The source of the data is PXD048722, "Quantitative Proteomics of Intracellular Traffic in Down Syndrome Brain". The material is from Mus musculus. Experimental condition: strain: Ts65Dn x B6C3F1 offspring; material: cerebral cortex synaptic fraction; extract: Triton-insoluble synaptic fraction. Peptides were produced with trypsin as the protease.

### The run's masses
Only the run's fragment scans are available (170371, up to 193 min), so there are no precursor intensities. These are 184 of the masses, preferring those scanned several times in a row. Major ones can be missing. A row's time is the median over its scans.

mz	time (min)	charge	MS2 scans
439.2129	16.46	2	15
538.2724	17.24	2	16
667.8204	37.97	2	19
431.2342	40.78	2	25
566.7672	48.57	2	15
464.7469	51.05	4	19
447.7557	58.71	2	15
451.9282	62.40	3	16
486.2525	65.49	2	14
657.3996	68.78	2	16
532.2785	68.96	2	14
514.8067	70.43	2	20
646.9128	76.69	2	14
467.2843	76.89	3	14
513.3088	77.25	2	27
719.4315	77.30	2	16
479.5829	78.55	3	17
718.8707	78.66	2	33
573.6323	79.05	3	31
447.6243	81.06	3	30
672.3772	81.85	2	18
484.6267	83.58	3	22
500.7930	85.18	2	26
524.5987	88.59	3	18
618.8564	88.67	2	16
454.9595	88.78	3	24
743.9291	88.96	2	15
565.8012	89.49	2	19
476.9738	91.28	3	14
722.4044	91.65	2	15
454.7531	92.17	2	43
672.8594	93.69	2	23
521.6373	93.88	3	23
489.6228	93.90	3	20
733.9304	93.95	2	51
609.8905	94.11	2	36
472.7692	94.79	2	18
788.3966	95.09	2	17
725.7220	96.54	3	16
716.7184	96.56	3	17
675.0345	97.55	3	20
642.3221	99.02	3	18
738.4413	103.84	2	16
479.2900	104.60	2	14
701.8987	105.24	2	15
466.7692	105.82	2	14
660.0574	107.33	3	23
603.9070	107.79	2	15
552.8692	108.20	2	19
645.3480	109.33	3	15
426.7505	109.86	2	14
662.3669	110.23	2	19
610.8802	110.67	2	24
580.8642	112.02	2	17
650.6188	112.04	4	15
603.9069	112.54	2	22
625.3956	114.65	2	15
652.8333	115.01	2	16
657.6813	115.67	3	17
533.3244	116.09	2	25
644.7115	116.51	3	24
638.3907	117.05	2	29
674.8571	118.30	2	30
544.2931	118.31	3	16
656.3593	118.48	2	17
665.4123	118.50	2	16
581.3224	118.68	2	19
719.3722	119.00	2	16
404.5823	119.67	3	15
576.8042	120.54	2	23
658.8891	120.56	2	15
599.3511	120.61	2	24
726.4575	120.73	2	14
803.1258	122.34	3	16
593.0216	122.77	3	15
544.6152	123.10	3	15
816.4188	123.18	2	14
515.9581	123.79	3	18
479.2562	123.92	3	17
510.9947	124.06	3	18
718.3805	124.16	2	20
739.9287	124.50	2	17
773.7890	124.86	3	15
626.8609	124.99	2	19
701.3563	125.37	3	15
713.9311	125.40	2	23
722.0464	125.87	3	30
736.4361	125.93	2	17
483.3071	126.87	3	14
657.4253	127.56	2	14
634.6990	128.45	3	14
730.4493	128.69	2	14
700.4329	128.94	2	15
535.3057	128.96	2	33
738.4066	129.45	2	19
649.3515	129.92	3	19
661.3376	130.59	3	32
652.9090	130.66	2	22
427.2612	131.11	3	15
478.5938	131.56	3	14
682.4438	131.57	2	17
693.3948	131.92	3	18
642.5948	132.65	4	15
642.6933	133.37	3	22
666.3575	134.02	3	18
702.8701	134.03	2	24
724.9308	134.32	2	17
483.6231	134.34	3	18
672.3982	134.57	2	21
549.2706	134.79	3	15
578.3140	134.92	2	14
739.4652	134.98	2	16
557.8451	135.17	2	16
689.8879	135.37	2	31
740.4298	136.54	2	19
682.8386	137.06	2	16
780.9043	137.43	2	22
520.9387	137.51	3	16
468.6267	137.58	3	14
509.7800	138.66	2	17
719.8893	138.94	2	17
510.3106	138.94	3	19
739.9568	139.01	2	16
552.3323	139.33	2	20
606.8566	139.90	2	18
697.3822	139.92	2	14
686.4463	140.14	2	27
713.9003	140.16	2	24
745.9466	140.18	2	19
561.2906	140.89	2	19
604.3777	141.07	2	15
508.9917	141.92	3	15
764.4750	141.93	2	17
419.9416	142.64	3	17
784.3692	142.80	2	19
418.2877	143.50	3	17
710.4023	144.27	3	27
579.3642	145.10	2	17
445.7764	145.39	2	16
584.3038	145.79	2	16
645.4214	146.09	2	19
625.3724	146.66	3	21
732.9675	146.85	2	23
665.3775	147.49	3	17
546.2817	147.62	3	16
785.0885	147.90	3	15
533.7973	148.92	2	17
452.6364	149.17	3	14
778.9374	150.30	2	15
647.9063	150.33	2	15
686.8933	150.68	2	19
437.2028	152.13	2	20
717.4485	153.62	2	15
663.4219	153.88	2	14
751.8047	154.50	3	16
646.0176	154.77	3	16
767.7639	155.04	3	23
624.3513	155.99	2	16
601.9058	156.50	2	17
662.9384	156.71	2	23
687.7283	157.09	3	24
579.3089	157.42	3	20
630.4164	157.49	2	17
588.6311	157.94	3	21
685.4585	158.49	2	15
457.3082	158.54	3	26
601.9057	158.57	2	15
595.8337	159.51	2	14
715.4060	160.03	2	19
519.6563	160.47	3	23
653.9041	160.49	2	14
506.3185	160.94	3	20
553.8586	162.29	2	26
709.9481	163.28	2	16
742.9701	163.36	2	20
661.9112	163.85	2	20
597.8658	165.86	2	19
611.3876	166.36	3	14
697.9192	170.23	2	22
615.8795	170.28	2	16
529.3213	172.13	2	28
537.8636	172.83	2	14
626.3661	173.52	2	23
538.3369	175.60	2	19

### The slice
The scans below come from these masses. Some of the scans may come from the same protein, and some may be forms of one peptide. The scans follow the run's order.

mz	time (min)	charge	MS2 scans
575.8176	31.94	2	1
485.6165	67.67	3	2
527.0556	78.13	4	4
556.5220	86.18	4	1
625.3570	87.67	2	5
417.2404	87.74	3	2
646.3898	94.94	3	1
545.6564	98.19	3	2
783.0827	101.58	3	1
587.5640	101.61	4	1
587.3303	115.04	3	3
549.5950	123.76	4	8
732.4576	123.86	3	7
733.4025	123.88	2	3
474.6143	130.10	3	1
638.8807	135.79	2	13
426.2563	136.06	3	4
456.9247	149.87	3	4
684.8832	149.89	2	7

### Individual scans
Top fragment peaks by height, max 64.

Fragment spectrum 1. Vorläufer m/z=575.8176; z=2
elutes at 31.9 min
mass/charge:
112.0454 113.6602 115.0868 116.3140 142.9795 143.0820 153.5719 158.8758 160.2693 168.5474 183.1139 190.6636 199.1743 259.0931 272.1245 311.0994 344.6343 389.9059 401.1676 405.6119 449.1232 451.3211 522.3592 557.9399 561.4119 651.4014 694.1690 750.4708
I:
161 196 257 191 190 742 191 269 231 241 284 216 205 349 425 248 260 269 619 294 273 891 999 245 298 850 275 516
Ions assigned: y1 = 451.32; y2 = 522.36; y3 = 651.40; y4 = 750.47; b2 = 143.08; b3 = 272.12; b4 = 401.17; a2 = 115.09; internal-EE = 259.09
Proposed sequence: AAEEVEAK[TMTpro]
Conf.: 99%

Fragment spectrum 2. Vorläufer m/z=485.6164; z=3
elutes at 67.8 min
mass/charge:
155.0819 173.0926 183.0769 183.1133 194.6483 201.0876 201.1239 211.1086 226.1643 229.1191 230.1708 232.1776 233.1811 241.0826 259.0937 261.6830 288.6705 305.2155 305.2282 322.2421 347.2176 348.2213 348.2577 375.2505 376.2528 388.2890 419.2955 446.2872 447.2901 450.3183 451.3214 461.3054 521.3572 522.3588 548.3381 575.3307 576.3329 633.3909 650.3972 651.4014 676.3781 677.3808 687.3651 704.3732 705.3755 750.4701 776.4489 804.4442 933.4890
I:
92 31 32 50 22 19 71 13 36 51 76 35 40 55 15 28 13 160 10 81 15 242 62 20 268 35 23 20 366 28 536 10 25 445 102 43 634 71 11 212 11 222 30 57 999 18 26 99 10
Compared with scan 1, the neutral mass is about 304.21 Da heavier. Recurring here: that scan's y1, y2, y3 and y4. Shifted by that mass: that scan's b2 to 447.29, b3 to 576.33, b4 to 705.38.
Ions assigned: y1 = 451.32; y1 2+ = 226.16; y2 = 522.36; y2 2+ = 261.68; y3 = 651.40; y4 = 750.47; b1 = 376.25; b2 = 447.29; b3 = 576.33; b4 = 705.38; b5 = 804.44; b6 = 933.49; y3-H2O = 633.39; b4-H2O = 687.37; a1 = 348.26; a2 = 419.30; a3 = 548.34; a4 = 677.38; a5 = 776.45; internal-AE-CO = 173.09; internal-AE-H2O = 183.08; internal-AE = 201.09; internal-EV-CO = 201.12; internal-EV-H2O = 211.11; internal-EV = 229.12; internal-EE-H2O = 241.08; internal-EE = 259.09; cleaved tag = 305.22
Proposed sequence: [TMTpro]-AAEEVEAK[TMTpro]
Conf.: 99%

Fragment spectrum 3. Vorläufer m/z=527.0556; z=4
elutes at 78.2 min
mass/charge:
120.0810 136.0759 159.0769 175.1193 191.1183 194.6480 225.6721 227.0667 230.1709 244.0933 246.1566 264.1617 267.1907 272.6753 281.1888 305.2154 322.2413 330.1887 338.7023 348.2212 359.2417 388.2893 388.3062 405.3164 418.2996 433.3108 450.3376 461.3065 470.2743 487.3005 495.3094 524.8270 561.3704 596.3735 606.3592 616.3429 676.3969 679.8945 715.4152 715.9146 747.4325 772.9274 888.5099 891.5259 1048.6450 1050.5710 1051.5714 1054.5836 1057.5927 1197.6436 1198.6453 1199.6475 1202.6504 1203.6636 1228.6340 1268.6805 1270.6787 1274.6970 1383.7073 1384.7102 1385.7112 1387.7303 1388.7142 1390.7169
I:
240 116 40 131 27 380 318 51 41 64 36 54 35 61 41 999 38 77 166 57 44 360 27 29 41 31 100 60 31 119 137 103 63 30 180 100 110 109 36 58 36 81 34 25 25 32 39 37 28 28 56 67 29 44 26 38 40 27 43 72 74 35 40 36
Ions assigned: y1 = 175.12; y2 = 246.16; y3 = 359.24; y4 = 487.30; y5 = 616.34; y6 = 1048.65; y6 2+ = 524.83; y7 2+ = 606.36; y8 2+ = 679.89; y9 2+ = 715.42; y10 2+ = 772.93; b2 = 561.37; b2 2+ = 281.19; b3 = 676.40; b3 2+ = 338.70; b4 = 747.43; y4-NH3 = 470.27; b2-NH3 2+ = 272.68; b3-NH3 2+ = 330.19; a1 = 405.32; imm(F) = 120.08; imm(Y) = 136.08; cleaved tag = 305.22; y9 2+ isotope = 715.91
Proposed sequence: K[TMTpro]QDAFYK[TMTpro]EQLAR
Conf.: 90%
Alternative assignments: [TMTpro]-KQDAFYK[TMTpro]EQLAR, 5%
The doubt is over which residue is modified.

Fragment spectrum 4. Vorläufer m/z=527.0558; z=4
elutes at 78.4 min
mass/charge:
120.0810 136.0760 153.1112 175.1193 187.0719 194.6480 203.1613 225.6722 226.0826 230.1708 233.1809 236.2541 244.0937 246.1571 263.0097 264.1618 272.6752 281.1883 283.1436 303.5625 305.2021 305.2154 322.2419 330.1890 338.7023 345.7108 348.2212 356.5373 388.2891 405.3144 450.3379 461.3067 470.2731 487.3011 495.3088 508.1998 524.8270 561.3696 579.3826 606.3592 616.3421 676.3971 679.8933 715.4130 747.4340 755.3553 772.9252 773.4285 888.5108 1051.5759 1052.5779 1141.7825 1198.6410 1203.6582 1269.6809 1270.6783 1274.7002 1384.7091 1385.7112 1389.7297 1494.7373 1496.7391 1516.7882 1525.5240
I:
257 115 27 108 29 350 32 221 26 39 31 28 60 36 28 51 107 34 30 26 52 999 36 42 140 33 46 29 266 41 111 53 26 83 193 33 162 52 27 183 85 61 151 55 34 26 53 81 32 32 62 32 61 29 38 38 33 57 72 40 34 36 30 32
The same precursor as scan 3 and at about the same time. Shared peaks include that scan's y2, y4, y5, y6 2+, y7 2+, y8 2+, y9 2+ and y10 2+.
Ions assigned: y1 = 175.12; y2 = 246.16; y4 = 487.30; y5 = 616.34; y6 2+ = 524.83; y7 2+ = 606.36; y8 2+ = 679.89; y9 2+ = 715.41; y10 2+ = 772.93; b2 = 561.37; b2 2+ = 281.19; b3 = 676.40; b3 2+ = 338.70; b4 = 747.43; y4-NH3 = 470.27; b2-NH3 2+ = 272.68; b3-NH3 2+ = 330.19; a1 = 405.31; imm(F) = 120.08; imm(Y) = 136.08; cleaved tag = 305.22; y10 2+ isotope = 773.43
Proposed sequence: K[TMTpro]QDAFYK[TMTpro]EQLAR
Conf.: 98%

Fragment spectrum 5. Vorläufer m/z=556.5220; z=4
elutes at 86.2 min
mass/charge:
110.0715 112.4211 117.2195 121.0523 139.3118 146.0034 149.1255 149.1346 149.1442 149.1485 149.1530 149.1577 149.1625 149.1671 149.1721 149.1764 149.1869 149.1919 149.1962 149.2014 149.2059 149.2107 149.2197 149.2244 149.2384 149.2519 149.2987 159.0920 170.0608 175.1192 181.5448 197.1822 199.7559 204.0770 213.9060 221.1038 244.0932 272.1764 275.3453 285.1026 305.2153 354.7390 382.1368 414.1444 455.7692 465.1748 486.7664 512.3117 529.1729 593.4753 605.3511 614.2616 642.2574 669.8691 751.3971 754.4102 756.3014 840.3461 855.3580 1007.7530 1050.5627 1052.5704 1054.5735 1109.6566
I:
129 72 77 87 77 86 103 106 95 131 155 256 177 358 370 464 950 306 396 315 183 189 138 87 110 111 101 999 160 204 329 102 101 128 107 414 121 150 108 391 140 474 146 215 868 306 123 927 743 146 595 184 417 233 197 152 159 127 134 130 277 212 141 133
Ions assigned: y1 = 175.12; y3 2+ = 354.74; y5 2+ = 455.77; y6 2+ = 512.31; y7 2+ = 605.35; y8 2+ = 669.87; b2 = 285.10; b3 = 414.14; b4 = 529.17; b5 = 642.26; b6 = 756.30; b2-CH4SO = 221.10; b4-CH4SO = 465.17; a5 = 614.26; internal-HED = 382.14; imm(H) = 110.07; imm(W) = 159.09; cleaved tag = 305.22
Proposed sequence: M[Oxidation]HEDINEEWISDK[TMTpro]TR
Conf.: 98%

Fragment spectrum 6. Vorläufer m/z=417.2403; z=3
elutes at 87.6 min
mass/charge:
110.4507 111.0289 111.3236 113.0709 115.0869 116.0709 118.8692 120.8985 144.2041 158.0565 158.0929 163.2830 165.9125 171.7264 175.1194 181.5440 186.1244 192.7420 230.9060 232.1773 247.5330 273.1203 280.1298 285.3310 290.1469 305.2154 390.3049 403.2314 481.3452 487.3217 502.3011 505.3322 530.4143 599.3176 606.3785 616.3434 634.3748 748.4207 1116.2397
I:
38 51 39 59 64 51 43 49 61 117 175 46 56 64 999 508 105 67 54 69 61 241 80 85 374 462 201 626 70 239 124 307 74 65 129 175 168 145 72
Ions assigned: y1 = 175.12; y2 = 290.15; y3 = 403.23; y4 = 502.30; y5 = 616.34; b2 = 505.33; b3 = 634.37; b4 = 748.42; y1-NH3 = 158.09; y2-NH3 = 273.12; y5-NH3 = 599.32; b2-H2O = 487.32; a1 = 390.30; a3 = 606.38; cleaved tag = 305.22
Proposed sequence: [TMTpro]-LSENVIDR
Conf.: 99%

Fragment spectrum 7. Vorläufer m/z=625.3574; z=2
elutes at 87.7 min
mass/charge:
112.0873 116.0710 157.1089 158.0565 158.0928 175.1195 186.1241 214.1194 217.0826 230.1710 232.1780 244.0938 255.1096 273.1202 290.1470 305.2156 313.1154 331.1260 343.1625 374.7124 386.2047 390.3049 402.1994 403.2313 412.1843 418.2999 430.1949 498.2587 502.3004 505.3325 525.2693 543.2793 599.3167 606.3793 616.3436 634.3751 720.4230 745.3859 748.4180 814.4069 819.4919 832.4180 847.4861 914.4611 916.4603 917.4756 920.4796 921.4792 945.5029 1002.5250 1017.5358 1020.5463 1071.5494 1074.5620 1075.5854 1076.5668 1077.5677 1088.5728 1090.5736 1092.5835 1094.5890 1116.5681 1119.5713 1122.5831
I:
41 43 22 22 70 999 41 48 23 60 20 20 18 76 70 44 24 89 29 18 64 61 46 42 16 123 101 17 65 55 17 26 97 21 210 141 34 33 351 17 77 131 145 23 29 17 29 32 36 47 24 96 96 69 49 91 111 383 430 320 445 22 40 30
The same neutral mass as scan 6, at another charge and at about the same time. Recurring here: that scan's b2, b3, b4, y1, y2, y3, y4 and y5.
Ions assigned: y1 = 175.12; y2 = 290.15; y3 = 403.23; y4 = 502.30; y5 = 616.34; y6 = 745.39; y7 = 832.42; b1 = 418.30; b2 = 505.33; b3 = 634.38; b4 = 748.42; b5 = 847.49; y1-H2O = 157.11; y1-NH3 = 158.09; y2-NH3 = 273.12; y3-NH3 = 386.20; y5-NH3 = 599.32; y7-H2O = 814.41; a1 = 390.30; a3 = 606.38; a4 = 720.42; a5 = 819.49; internal-NV-CO = 186.12; internal-NV = 214.12; internal-SE = 217.08; internal-EN = 244.09; internal-SEN-H2O = 313.12; internal-SEN = 331.13; internal-ENV = 343.16; internal-SENV = 430.19; imm(R-NH3) = 112.09; cleaved tag = 305.22
Proposed sequence: [TMTpro]-LSENVIDR
Conf.: 99%

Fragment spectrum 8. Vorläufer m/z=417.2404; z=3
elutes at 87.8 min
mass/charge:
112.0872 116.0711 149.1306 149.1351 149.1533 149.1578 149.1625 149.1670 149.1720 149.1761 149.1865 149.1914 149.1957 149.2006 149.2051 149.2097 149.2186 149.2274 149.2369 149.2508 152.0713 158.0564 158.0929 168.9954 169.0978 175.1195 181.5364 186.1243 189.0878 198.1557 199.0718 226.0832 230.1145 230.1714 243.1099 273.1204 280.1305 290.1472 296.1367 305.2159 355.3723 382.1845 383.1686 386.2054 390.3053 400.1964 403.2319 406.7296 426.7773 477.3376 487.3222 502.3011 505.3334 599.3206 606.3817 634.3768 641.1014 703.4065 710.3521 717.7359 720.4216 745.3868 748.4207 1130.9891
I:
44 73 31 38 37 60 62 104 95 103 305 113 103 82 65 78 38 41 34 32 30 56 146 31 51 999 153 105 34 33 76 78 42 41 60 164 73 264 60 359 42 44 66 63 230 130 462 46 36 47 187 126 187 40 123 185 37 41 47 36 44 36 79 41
Same precursor as scan 6 and at about the same time. Shared peaks include that scan's b2, b3, b4, y1, y2, y3 and y4.
Ions assigned: y1 = 175.12; y2 = 290.15; y3 = 403.23; y4 = 502.30; y6 = 745.39; b2 = 505.33; b3 = 634.38; b4 = 748.42; y1-NH3 = 158.09; y2-NH3 = 273.12; y3-NH3 = 386.21; y5-NH3 = 599.32; b2-H2O = 487.32; a1 = 390.31; a2 = 477.34; a3 = 606.38; a4 = 720.42; imm(R-NH3) = 112.09; cleaved tag = 305.22
Proposed sequence: [TMTpro]-LSENVIDR
Conf.: 99%

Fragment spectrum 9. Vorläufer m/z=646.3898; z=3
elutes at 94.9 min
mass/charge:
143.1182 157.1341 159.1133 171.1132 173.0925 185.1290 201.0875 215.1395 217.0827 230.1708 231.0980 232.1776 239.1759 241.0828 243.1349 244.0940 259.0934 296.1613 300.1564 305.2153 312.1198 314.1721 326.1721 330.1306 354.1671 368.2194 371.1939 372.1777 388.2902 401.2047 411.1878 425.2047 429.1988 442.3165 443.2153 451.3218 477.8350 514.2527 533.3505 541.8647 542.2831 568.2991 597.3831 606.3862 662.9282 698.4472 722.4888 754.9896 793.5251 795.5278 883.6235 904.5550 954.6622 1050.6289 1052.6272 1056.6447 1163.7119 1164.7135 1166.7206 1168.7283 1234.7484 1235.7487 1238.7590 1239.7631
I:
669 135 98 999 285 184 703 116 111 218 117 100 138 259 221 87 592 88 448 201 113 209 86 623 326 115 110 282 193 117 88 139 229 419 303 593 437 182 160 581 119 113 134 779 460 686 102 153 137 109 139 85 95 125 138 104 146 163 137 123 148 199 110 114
Ions assigned: y1 = 451.32; y2 = 883.62; y2 2+ = 442.32; y3 = 954.66; y3 2+ = 477.84; y4 2+ = 541.86; y5 2+ = 606.39; y6 2+ = 662.93; y7 2+ = 698.45; y8 2+ = 754.99; b2 = 171.11; b3 = 300.16; b4 = 429.20; b5 = 542.28; y4-NH3 2+ = 533.35; y5-H2O 2+ = 597.38; b4-H2O = 411.19; a2 = 143.12; a4 = 401.20; internal-LA-CO = 157.13; internal-AE-CO = 173.09; internal-LA = 185.13; internal-AE = 201.09; internal-EL-CO = 215.14; internal-EE-CO = 231.10; internal-EE-H2O = 241.08; internal-EL = 243.13; internal-EE = 259.09; internal-ELA-H2O = 296.16; internal-AEE-H2O = 312.12; internal-ELA = 314.17; internal-AEE = 330.13; internal-EEL-H2O = 354.17; internal-LEQ = 371.19; internal-EEL = 372.18; internal-AEEL = 443.22; cleaved tag = 305.22
Proposed sequence: VAEELALEQAK[TMTpro]K[TMTpro]
Conf.: 99%

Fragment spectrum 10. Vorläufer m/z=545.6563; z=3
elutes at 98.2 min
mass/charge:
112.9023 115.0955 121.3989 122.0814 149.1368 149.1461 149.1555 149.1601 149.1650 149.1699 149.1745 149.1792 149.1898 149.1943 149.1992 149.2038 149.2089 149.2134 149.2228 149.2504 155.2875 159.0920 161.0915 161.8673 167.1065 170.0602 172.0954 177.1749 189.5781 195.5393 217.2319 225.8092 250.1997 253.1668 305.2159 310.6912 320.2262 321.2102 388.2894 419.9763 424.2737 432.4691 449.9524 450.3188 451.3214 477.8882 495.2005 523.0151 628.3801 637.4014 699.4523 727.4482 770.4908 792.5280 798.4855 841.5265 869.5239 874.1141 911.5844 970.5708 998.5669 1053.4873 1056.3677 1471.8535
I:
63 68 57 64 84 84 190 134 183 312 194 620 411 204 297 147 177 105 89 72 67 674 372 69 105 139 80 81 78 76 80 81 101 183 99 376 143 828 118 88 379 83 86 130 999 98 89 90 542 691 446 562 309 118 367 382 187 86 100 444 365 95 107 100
Ions assigned: y1 = 451.32; y2 = 637.40; b6 = 628.38; b7 = 727.45; b8 = 798.49; b9 = 869.52; b10 = 998.57; y2-NH3 2+ = 310.69; b2-NH3 = 253.17; a7 = 699.45; a8 = 770.49; a9 = 841.53; a10 = 970.57; imm(W) = 159.09; cleaved tag = 305.22
Proposed sequence: IRVTTGVAAEWK[TMTpro]
Conf.: 99%

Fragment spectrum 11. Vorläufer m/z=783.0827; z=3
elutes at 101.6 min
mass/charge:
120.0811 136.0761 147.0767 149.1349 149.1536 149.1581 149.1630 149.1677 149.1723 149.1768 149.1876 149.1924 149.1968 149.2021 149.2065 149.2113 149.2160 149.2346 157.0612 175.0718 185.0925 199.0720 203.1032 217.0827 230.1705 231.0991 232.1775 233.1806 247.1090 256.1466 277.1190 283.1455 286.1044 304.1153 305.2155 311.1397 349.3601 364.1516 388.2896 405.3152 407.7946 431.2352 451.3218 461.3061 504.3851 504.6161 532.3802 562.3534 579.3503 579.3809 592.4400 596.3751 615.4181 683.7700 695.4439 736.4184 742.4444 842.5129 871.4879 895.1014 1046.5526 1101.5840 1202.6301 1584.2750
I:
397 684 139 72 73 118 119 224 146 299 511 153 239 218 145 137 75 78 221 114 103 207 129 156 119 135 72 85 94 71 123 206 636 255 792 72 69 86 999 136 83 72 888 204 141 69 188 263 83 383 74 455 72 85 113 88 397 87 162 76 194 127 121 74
Ions assigned: y1 = 451.32; y2 = 579.38; y3 = 742.44; y4 = 871.49; y6 = 1101.58; y7 = 1202.63; b2 = 175.07; b3 = 304.12; b6 = 1046.55; y2-NH3 = 562.35; b2-H2O = 157.06; b3-H2O = 286.10; a2 = 147.08; internal-SEF = 364.15; internal-YK[TMTpro]V = 695.44; internal-FYK[TMTpro]V = 842.51; imm(F) = 120.08; imm(Y) = 136.08; cleaved tag = 305.22
Proposed sequence: SSEFYK[TMTpro]VTTEEYQK[TMTpro]
Conf.: 99%

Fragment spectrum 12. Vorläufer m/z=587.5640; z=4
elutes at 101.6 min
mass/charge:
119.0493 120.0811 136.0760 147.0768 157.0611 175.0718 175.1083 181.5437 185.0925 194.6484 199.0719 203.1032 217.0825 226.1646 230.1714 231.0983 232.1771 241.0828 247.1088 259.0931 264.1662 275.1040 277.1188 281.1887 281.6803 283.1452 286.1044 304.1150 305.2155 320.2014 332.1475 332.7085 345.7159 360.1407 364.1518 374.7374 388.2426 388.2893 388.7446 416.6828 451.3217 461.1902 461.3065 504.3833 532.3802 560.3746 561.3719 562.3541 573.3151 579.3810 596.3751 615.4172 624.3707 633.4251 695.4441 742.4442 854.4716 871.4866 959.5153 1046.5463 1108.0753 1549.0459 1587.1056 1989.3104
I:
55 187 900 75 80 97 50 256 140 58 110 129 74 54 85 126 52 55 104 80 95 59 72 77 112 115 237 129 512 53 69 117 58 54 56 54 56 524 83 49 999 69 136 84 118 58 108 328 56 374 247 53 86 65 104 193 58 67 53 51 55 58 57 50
Same neutral mass as scan 11, in a different charge state and at about the same time. Recurring here: that scan's b2, b3, b6, y1, y2, y3 and y4.
Ions assigned: y1 = 451.32; y1 2+ = 226.16; y2 = 579.38; y3 = 742.44; y4 = 871.49; b2 = 175.07; b3 = 304.12; b6 = 1046.55; b7 2+ = 573.32; y2-H2O = 561.37; y2-NH3 = 562.35; y2-NH3 2+ = 281.68; b2-H2O = 157.06; b3-H2O = 286.10; a2 = 147.08; internal-TT-CO = 175.11; internal-TT-H2O = 185.09; internal-SE-H2O = 199.07; internal-TT = 203.10; internal-SE = 217.08; internal-TE = 231.10; internal-EE-H2O = 241.08; internal-EE = 259.09; internal-EF = 277.12; internal-TTE = 332.15; internal-TEE = 360.14; internal-SEF = 364.15; internal-TTEE = 461.19; internal-K[TMTpro]V-CO = 504.38; internal-K[TMTpro]V = 532.38; internal-YK[TMTpro] = 596.38; internal-K[TMTpro]VT-H2O = 615.42; internal-K[TMTpro]VT = 633.43; internal-YK[TMTpro]V = 695.44; imm(F) = 120.08; imm(Y) = 136.08; cleaved tag = 305.22
Proposed sequence: SSEFYK[TMTpro]VTTEEYQK[TMTpro]
Conf.: 99%

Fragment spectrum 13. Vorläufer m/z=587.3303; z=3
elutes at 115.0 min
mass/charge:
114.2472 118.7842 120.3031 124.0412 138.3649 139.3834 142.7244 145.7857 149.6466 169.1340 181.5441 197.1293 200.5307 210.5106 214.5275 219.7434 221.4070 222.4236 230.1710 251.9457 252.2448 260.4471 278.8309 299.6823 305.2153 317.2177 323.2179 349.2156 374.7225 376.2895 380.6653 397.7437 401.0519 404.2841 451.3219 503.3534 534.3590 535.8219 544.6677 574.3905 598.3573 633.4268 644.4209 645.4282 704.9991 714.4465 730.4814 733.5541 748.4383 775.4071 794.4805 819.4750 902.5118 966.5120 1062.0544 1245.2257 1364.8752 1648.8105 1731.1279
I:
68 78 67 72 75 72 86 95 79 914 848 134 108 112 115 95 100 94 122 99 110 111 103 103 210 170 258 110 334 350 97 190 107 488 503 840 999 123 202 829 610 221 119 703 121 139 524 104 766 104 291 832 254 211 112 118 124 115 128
Ions assigned: y1 = 451.32; y2 = 598.36; y2 2+ = 299.68; y3 2+ = 349.22; y4 = 794.48; y4 2+ = 397.74; b1 = 404.28; b2 = 503.35; b3 = 574.39; b4 = 645.43; b5 = 748.44; b6 = 819.48; b7 = 966.51; y2-CH4SO = 534.36; y3-CH4SO = 633.43; y3-CH4SO 2+ = 317.22; y4-CH4SO = 730.48; b7-CH4SO = 902.51; a1 = 376.29; internal-PV-CO = 169.13; internal-PV = 197.13; cleaved tag = 305.22
Proposed sequence: [TMTpro]-VVAACAM[Oxidation]PVM[Oxidation]K[TMTpro]
Conf.: 99%

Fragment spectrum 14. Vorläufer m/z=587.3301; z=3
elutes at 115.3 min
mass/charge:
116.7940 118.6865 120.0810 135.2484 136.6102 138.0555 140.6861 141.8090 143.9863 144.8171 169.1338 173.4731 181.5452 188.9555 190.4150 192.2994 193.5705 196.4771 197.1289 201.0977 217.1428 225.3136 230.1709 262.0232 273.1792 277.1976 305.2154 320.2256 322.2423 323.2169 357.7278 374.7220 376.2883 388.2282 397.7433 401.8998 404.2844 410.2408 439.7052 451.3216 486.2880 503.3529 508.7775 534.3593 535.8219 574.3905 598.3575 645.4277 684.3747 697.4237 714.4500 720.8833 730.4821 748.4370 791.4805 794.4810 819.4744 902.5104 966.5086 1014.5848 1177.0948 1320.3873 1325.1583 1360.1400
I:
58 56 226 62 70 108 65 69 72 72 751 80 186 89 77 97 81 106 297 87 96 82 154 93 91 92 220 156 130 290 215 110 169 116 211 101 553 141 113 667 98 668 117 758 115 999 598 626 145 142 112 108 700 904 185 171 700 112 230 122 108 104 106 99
The same precursor as scan 13 and at about the same time. The peaks in common include that scan's b4, b5, b6, b7, y1, y2, y4 and y4 2+.
Ions assigned: y1 = 451.32; y2 = 598.36; y3 = 697.42; y4 = 794.48; y4 2+ = 397.74; b1 = 404.28; b2 = 503.35; b3 = 574.39; b4 = 645.43; b5 = 748.44; b6 = 819.47; b7 = 966.51; y2-CH4SO = 534.36; y4-CH4SO = 730.48; b7-CH4SO = 902.51; a1 = 376.29; a6 = 791.48; internal-PV-CO = 169.13; internal-PV = 197.13; cleaved tag = 305.22
Proposed sequence: [TMTpro]-VVAACAM[Oxidation]PVM[Oxidation]K[TMTpro]
Conf.: 99%

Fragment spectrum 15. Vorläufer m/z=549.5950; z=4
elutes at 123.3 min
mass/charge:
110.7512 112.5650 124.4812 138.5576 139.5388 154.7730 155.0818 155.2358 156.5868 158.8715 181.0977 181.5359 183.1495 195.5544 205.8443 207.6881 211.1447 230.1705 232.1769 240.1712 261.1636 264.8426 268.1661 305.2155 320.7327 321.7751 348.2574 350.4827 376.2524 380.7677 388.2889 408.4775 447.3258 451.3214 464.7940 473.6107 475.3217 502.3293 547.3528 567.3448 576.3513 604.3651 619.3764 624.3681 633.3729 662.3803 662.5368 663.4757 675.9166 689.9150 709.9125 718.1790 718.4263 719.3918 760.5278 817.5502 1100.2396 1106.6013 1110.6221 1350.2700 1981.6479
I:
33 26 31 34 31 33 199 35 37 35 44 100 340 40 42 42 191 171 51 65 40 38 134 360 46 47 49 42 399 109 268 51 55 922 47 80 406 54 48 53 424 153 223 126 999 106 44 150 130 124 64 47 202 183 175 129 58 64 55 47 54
Ions assigned: y1 = 451.32; y3 = 663.48; y4 = 760.53; y4 2+ = 380.77; y5 = 817.55; b1 = 376.25; b2 = 475.32; b3 = 604.37; b4 = 719.39; b5 2+ = 576.35; b6 2+ = 633.37; b7 2+ = 689.92; b8 2+ = 718.43; b5-H2O 2+ = 567.34; b6-H2O 2+ = 624.37; b8-NH3 2+ = 709.91; a1 = 348.26; a2 = 447.33; internal-GP = 155.08; internal-PL-CO = 183.15; internal-PL = 211.14; internal-IGP = 268.17; internal-K[TMTpro]N = 547.35; internal-DK[TMTpro]N = 662.38; cleaved tag = 305.22
Proposed sequence: [TMTpro]-AVEDK[TMTpro]NIGPLVK[TMTpro]
Conf.: 99%

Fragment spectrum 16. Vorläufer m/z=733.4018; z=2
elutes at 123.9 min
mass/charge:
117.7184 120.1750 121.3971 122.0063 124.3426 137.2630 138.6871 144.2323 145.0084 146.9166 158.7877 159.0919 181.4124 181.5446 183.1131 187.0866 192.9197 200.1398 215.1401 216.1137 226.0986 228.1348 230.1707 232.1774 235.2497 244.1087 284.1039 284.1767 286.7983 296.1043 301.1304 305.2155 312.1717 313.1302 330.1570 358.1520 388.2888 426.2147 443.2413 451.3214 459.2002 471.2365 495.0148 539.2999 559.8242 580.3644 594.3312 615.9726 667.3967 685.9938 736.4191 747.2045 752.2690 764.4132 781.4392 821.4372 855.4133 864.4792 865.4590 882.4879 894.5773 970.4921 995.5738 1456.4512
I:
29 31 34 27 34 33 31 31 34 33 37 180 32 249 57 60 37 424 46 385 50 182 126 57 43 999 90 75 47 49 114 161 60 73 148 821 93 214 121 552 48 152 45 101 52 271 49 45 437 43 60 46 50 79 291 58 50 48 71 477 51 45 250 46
Ions assigned: y1 = 451.32; y2 = 580.36; y3 = 667.40; y4 = 781.44; y5 = 882.49; y6 = 995.57; b2 = 244.11; b3 = 358.15; b4 = 471.24; y4-NH3 = 764.41; y5-H2O = 864.48; y5-NH3 = 865.46; b2-H2O = 226.10; a2 = 216.11; a3 = 330.16; a4 = 443.24; internal-NI-CO = 200.14; internal-LT = 215.14; internal-NI = 228.13; internal-WN = 301.13; imm(W) = 159.09; cleaved tag = 305.22
Proposed sequence: GWNILTNSEK[TMTpro]
Conf.: 99%

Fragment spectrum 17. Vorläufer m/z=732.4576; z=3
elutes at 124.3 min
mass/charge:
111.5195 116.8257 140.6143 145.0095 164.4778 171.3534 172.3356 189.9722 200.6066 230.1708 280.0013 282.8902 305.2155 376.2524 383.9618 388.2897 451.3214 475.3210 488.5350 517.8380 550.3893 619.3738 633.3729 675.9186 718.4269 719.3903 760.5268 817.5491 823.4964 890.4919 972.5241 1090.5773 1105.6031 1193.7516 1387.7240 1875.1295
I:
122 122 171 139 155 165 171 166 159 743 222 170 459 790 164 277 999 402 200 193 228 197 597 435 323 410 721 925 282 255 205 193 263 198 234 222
The same neutral mass as scan 15, at another charge. The peaks in common include that scan's b1, b2, b4, b6 2+, b8 2+, y1, y4 and y5.
Ions assigned: y1 = 451.32; y2 = 550.39; y4 = 760.53; y5 = 817.55; b1 = 376.25; b2 = 475.32; b4 = 719.39; b6 2+ = 633.37; b8 2+ = 718.43; b10 2+ = 823.50; cleaved tag = 305.22
Proposed sequence: [TMTpro]-AVEDK[TMTpro]NIGPLVK[TMTpro]
Conf.: 99%

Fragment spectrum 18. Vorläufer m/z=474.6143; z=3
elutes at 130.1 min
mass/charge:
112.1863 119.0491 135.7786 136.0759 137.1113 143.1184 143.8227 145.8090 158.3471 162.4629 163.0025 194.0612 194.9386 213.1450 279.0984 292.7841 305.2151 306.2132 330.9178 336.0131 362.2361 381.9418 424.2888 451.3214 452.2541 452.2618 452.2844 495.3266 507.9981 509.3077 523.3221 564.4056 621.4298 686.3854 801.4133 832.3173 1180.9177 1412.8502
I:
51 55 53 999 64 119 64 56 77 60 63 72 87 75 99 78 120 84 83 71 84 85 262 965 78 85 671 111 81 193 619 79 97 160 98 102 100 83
Ions assigned: y1 = 451.32; y2 = 564.41; y3 = 621.43; b1 = 452.28; b2 = 523.32; b3 = 686.39; b4 = 801.41; a1 = 424.29; a2 = 495.33; internal-YD = 279.10; imm(Y) = 136.08; cleaved tag = 305.22
Proposed sequence: [TMTpro]-FAYDGLK[TMTpro]
Conf.: 98%

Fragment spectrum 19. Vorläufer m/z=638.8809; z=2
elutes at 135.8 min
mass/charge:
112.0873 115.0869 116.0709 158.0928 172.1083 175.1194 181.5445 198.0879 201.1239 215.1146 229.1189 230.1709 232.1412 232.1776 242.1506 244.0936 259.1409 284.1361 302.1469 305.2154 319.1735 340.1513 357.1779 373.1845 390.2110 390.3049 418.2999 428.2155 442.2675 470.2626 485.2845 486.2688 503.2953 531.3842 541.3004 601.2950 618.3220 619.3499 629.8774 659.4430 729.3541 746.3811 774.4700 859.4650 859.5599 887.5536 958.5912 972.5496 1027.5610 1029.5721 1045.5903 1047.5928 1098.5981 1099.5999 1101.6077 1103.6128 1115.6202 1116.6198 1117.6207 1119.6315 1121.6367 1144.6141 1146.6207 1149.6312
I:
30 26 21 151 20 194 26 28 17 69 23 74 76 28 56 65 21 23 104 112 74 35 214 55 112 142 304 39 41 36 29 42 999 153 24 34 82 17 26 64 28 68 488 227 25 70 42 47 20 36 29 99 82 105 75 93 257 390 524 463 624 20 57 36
Ions assigned: y1 = 175.12; y2 = 232.14; y3 = 319.17; y4 = 390.21; y5 = 503.30; y6 = 618.32; y7 = 746.38; y8 = 859.47; b1 = 418.30; b2 = 531.38; b3 = 659.44; b4 = 774.47; b5 = 887.55; b6 = 958.59; y1-NH3 = 158.09; y2-NH3 = 215.11; y3-NH3 = 302.15; y4-NH3 = 373.18; y5-H2O = 485.28; y5-NH3 = 486.27; y6-NH3 = 601.30; y7-NH3 = 729.35; a1 = 390.30; a5 = 859.56; parent-H2O 2+ = 629.88; internal-DI-CO = 201.12; internal-DI = 229.12; internal-LQ = 242.15; internal-QD = 244.09; internal-LQD = 357.18; internal-QDIA = 428.22; internal-LQDI = 470.26; imm(R-NH3) = 112.09; cleaved tag = 305.22
Proposed sequence: [TMTpro]-ILQDIASGR
Conf.: 99%

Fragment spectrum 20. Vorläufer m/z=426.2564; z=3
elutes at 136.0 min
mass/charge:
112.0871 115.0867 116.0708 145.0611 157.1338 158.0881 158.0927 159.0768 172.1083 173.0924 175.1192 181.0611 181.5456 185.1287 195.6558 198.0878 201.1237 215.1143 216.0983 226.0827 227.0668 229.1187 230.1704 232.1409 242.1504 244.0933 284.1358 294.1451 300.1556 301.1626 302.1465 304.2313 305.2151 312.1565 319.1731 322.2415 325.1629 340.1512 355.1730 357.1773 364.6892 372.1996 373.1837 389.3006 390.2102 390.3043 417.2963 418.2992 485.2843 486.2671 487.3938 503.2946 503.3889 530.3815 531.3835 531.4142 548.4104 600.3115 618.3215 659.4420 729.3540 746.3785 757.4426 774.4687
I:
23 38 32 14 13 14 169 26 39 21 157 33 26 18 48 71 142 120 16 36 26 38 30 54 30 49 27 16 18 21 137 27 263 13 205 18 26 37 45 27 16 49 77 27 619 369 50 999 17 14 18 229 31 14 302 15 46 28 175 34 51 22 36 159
The same neutral mass as scan 19, at another charge and at about the same time. Recurring here: scan 19's b4, y1, y2, y3, y4, y5, y6 and y7.
Ions assigned: y1 = 175.12; y2 = 232.14; y3 = 319.17; y4 = 390.21; y5 = 503.29; y6 = 618.32; y7 = 746.38; b1 = 418.30; b2 = 531.38; b3 = 659.44; b4 = 774.47; y1-NH3 = 158.09; y2-NH3 = 215.11; y3-H2O = 301.16; y3-NH3 = 302.15; y4-H2O = 372.20; y4-NH3 = 373.18; y5-H2O = 485.28; y5-NH3 = 486.27; y6-H2O = 600.31; y7-NH3 = 729.35; y7-H2O 2+ = 364.69; b4-NH3 = 757.44; a1 = 390.30; a2 = 503.39; internal-SG = 145.06; internal-IA-CO = 157.13; internal-AS = 159.08; internal-IA = 185.13; internal-ASG-H2O = 198.09; internal-DI-CO = 201.12; internal-ASG = 216.10; internal-DI = 229.12; internal-LQ = 242.15; internal-QD = 244.09; internal-DIA = 300.16; internal-LQD = 357.18; imm(R-NH3) = 112.09; cleaved tag = 305.22
Proposed sequence: [TMTpro]-ILQDIASGR
Conf.: 99%

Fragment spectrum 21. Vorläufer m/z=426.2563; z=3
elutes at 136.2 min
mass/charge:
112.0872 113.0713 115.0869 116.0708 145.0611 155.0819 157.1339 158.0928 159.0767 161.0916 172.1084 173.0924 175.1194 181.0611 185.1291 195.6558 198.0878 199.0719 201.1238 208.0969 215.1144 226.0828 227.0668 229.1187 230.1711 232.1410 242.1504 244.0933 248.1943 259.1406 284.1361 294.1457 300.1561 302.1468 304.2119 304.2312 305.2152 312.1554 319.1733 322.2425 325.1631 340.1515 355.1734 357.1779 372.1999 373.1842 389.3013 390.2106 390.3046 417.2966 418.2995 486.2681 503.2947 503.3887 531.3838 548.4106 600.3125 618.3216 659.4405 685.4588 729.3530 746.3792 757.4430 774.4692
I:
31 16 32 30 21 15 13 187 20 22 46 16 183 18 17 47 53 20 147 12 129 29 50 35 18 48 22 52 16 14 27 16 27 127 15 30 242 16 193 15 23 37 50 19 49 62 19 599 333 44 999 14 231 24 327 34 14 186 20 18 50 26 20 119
The same neutral mass as scan 19, at another charge and at about the same time. Recurring here: scan 19's b4, y1, y2, y3, y4, y5, y6 and y7.
Ions assigned: y1 = 175.12; y2 = 232.14; y3 = 319.17; y4 = 390.21; y5 = 503.29; y6 = 618.32; y7 = 746.38; b1 = 418.30; b2 = 531.38; b3 = 659.44; b4 = 774.47; y1-NH3 = 158.09; y2-NH3 = 215.11; y3-NH3 = 302.15; y4-H2O = 372.20; y4-NH3 = 373.18; y5-NH3 = 486.27; y6-H2O = 600.31; y7-NH3 = 729.35; b4-NH3 = 757.44; a1 = 390.30; a2 = 503.39; internal-SG = 145.06; internal-IA-CO = 157.13; internal-AS = 159.08; internal-IA = 185.13; internal-DI-CO = 201.12; internal-DI = 229.12; internal-LQ = 242.15; internal-QD = 244.09; internal-DIA = 300.16; internal-LQD = 357.18; imm(R-NH3) = 112.09; cleaved tag = 305.22
Proposed sequence: [TMTpro]-ILQDIASGR
Conf.: 99%

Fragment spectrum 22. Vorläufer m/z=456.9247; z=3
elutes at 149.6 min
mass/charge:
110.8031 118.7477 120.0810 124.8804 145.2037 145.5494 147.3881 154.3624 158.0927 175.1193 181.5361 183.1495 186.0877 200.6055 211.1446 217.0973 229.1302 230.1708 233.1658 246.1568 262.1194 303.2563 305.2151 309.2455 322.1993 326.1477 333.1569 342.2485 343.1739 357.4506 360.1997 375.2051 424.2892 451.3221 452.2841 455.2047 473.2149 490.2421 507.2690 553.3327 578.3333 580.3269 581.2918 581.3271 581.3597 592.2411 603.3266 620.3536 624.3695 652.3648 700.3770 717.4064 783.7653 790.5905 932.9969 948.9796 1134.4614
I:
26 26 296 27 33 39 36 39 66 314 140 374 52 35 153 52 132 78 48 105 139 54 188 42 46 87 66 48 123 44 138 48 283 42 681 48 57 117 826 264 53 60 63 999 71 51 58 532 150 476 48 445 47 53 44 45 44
Ions assigned: y1 = 175.12; y2 = 246.16; y3 = 360.20; y4 = 507.27; y5 = 620.35; y6 = 717.41; b1 = 452.28; b2 = 581.33; b3 = 652.36; y1-NH3 = 158.09; y2-NH3 = 229.13; y3-NH3 = 343.17; y4-NH3 = 490.24; y5-NH3 = 603.33; y6-NH3 = 700.38; a1 = 424.29; a2 = 553.33; a3 = 624.37; internal-PL-CO = 183.15; internal-NA = 186.09; internal-PL = 211.14; internal-FN = 262.12; internal-FNA = 333.16; internal-LFN = 375.21; imm(F) = 120.08; cleaved tag = 305.22
Proposed sequence: [TMTpro]-FEAPLFNAR
Conf.: 99%

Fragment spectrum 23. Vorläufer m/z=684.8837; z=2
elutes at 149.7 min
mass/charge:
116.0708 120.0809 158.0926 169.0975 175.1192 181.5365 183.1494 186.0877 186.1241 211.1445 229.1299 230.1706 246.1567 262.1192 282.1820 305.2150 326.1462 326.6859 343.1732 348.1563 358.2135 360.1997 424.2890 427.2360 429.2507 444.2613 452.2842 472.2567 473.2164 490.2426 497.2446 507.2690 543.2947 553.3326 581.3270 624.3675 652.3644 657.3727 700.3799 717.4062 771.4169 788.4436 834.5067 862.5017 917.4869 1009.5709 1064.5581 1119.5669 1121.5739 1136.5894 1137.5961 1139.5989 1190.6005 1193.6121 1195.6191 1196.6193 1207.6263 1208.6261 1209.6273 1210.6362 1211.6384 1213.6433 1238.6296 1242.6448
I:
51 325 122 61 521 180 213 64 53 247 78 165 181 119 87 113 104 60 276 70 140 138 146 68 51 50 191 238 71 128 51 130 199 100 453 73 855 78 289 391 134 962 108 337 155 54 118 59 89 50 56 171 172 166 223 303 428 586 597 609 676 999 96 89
The same neutral mass as scan 22, at another charge and at about the same time. The peaks in common include that scan's b1, b2, b3, y1, y2, y3, y4 and y6.
Ions assigned: y1 = 175.12; y2 = 246.16; y3 = 360.20; y4 = 507.27; y6 = 717.41; y7 = 788.44; y8 = 917.49; b1 = 452.28; b2 = 581.33; b3 = 652.36; b5 = 862.50; b6 = 1009.57; y1-NH3 = 158.09; y2-NH3 = 229.13; y3-NH3 = 343.17; y4-NH3 = 490.24; y6-NH3 = 700.38; y7-NH3 = 771.42; a1 = 424.29; a2 = 553.33; a3 = 624.37; a5 = 834.51; internal-AP = 169.10; internal-PL-CO = 183.15; internal-NA = 186.09; internal-PL = 211.14; internal-FN = 262.12; internal-APL = 282.18; internal-PLF = 358.21; internal-APLF = 429.25; internal-PLFN = 472.26; internal-PLFNA = 543.29; imm(F) = 120.08; cleaved tag = 305.22
Proposed sequence: [TMTpro]-FEAPLFNAR
Conf.: 99%

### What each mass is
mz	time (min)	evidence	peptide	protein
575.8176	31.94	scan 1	AAEEVEAK[TMTpro]	Chchd3
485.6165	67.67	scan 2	[TMTpro]-AAEEVEAK[TMTpro]	Chchd3
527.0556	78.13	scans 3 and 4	K[TMTpro]QDAFYK[TMTpro]EQLAR	Chchd3
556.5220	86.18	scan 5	M[Oxidation]HEDINEEWISDK[TMTpro]TR	Ndufs1
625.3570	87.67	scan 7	[TMTpro]-LSENVIDR	Chchd3
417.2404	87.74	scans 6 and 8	[TMTpro]-LSENVIDR	Chchd3
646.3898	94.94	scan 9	VAEELALEQAK[TMTpro]K[TMTpro]	Chchd3
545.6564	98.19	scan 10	IRVTTGVAAEWK[TMTpro]	Ndufs1
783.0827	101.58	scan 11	SSEFYK[TMTpro]VTTEEYQK[TMTpro]	Chchd3
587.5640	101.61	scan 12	SSEFYK[TMTpro]VTTEEYQK[TMTpro]	Chchd3
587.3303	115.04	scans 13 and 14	[TMTpro]-VVAACAM[Oxidation]PVM[Oxidation]K[TMTpro]	Ndufs1
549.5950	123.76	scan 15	[TMTpro]-AVEDK[TMTpro]NIGPLVK[TMTpro]	Ndufs1
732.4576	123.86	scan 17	[TMTpro]-AVEDK[TMTpro]NIGPLVK[TMTpro]	Ndufs1
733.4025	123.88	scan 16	GWNILTNSEK[TMTpro]	Ndufs1
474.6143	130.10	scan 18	[TMTpro]-FAYDGLK[TMTpro]	Ndufs1
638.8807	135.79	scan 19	[TMTpro]-ILQDIASGR	Ndufs1
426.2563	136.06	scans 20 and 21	[TMTpro]-ILQDIASGR	Ndufs1
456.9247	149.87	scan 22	[TMTpro]-FEAPLFNAR	Ndufs1
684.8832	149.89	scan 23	[TMTpro]-FEAPLFNAR	Ndufs1

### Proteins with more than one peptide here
- Scans 1, 2, 3, 4, 6, 7, 8, 9, 11 and 12: 5 peptides of MICOS complex subunit Mic19 (Chchd3, Q9CRB9). These scans cover residues 28-35, 66-77, 136-147 and 152-173 of its 227 residues.
- Scans 5, 10, 13, 14, 15, 16, 17, 18, 19, 20, 21, 22 and 23: 8 peptides of NADH-ubiquinone oxidoreductase 75 kDa subunit, mitochondrial (Ndufs1, Q91VD9). These scans cover residues 88-108, 159-170, 277-298, 409-417, 451-459 and 500-511 of its 727 residues.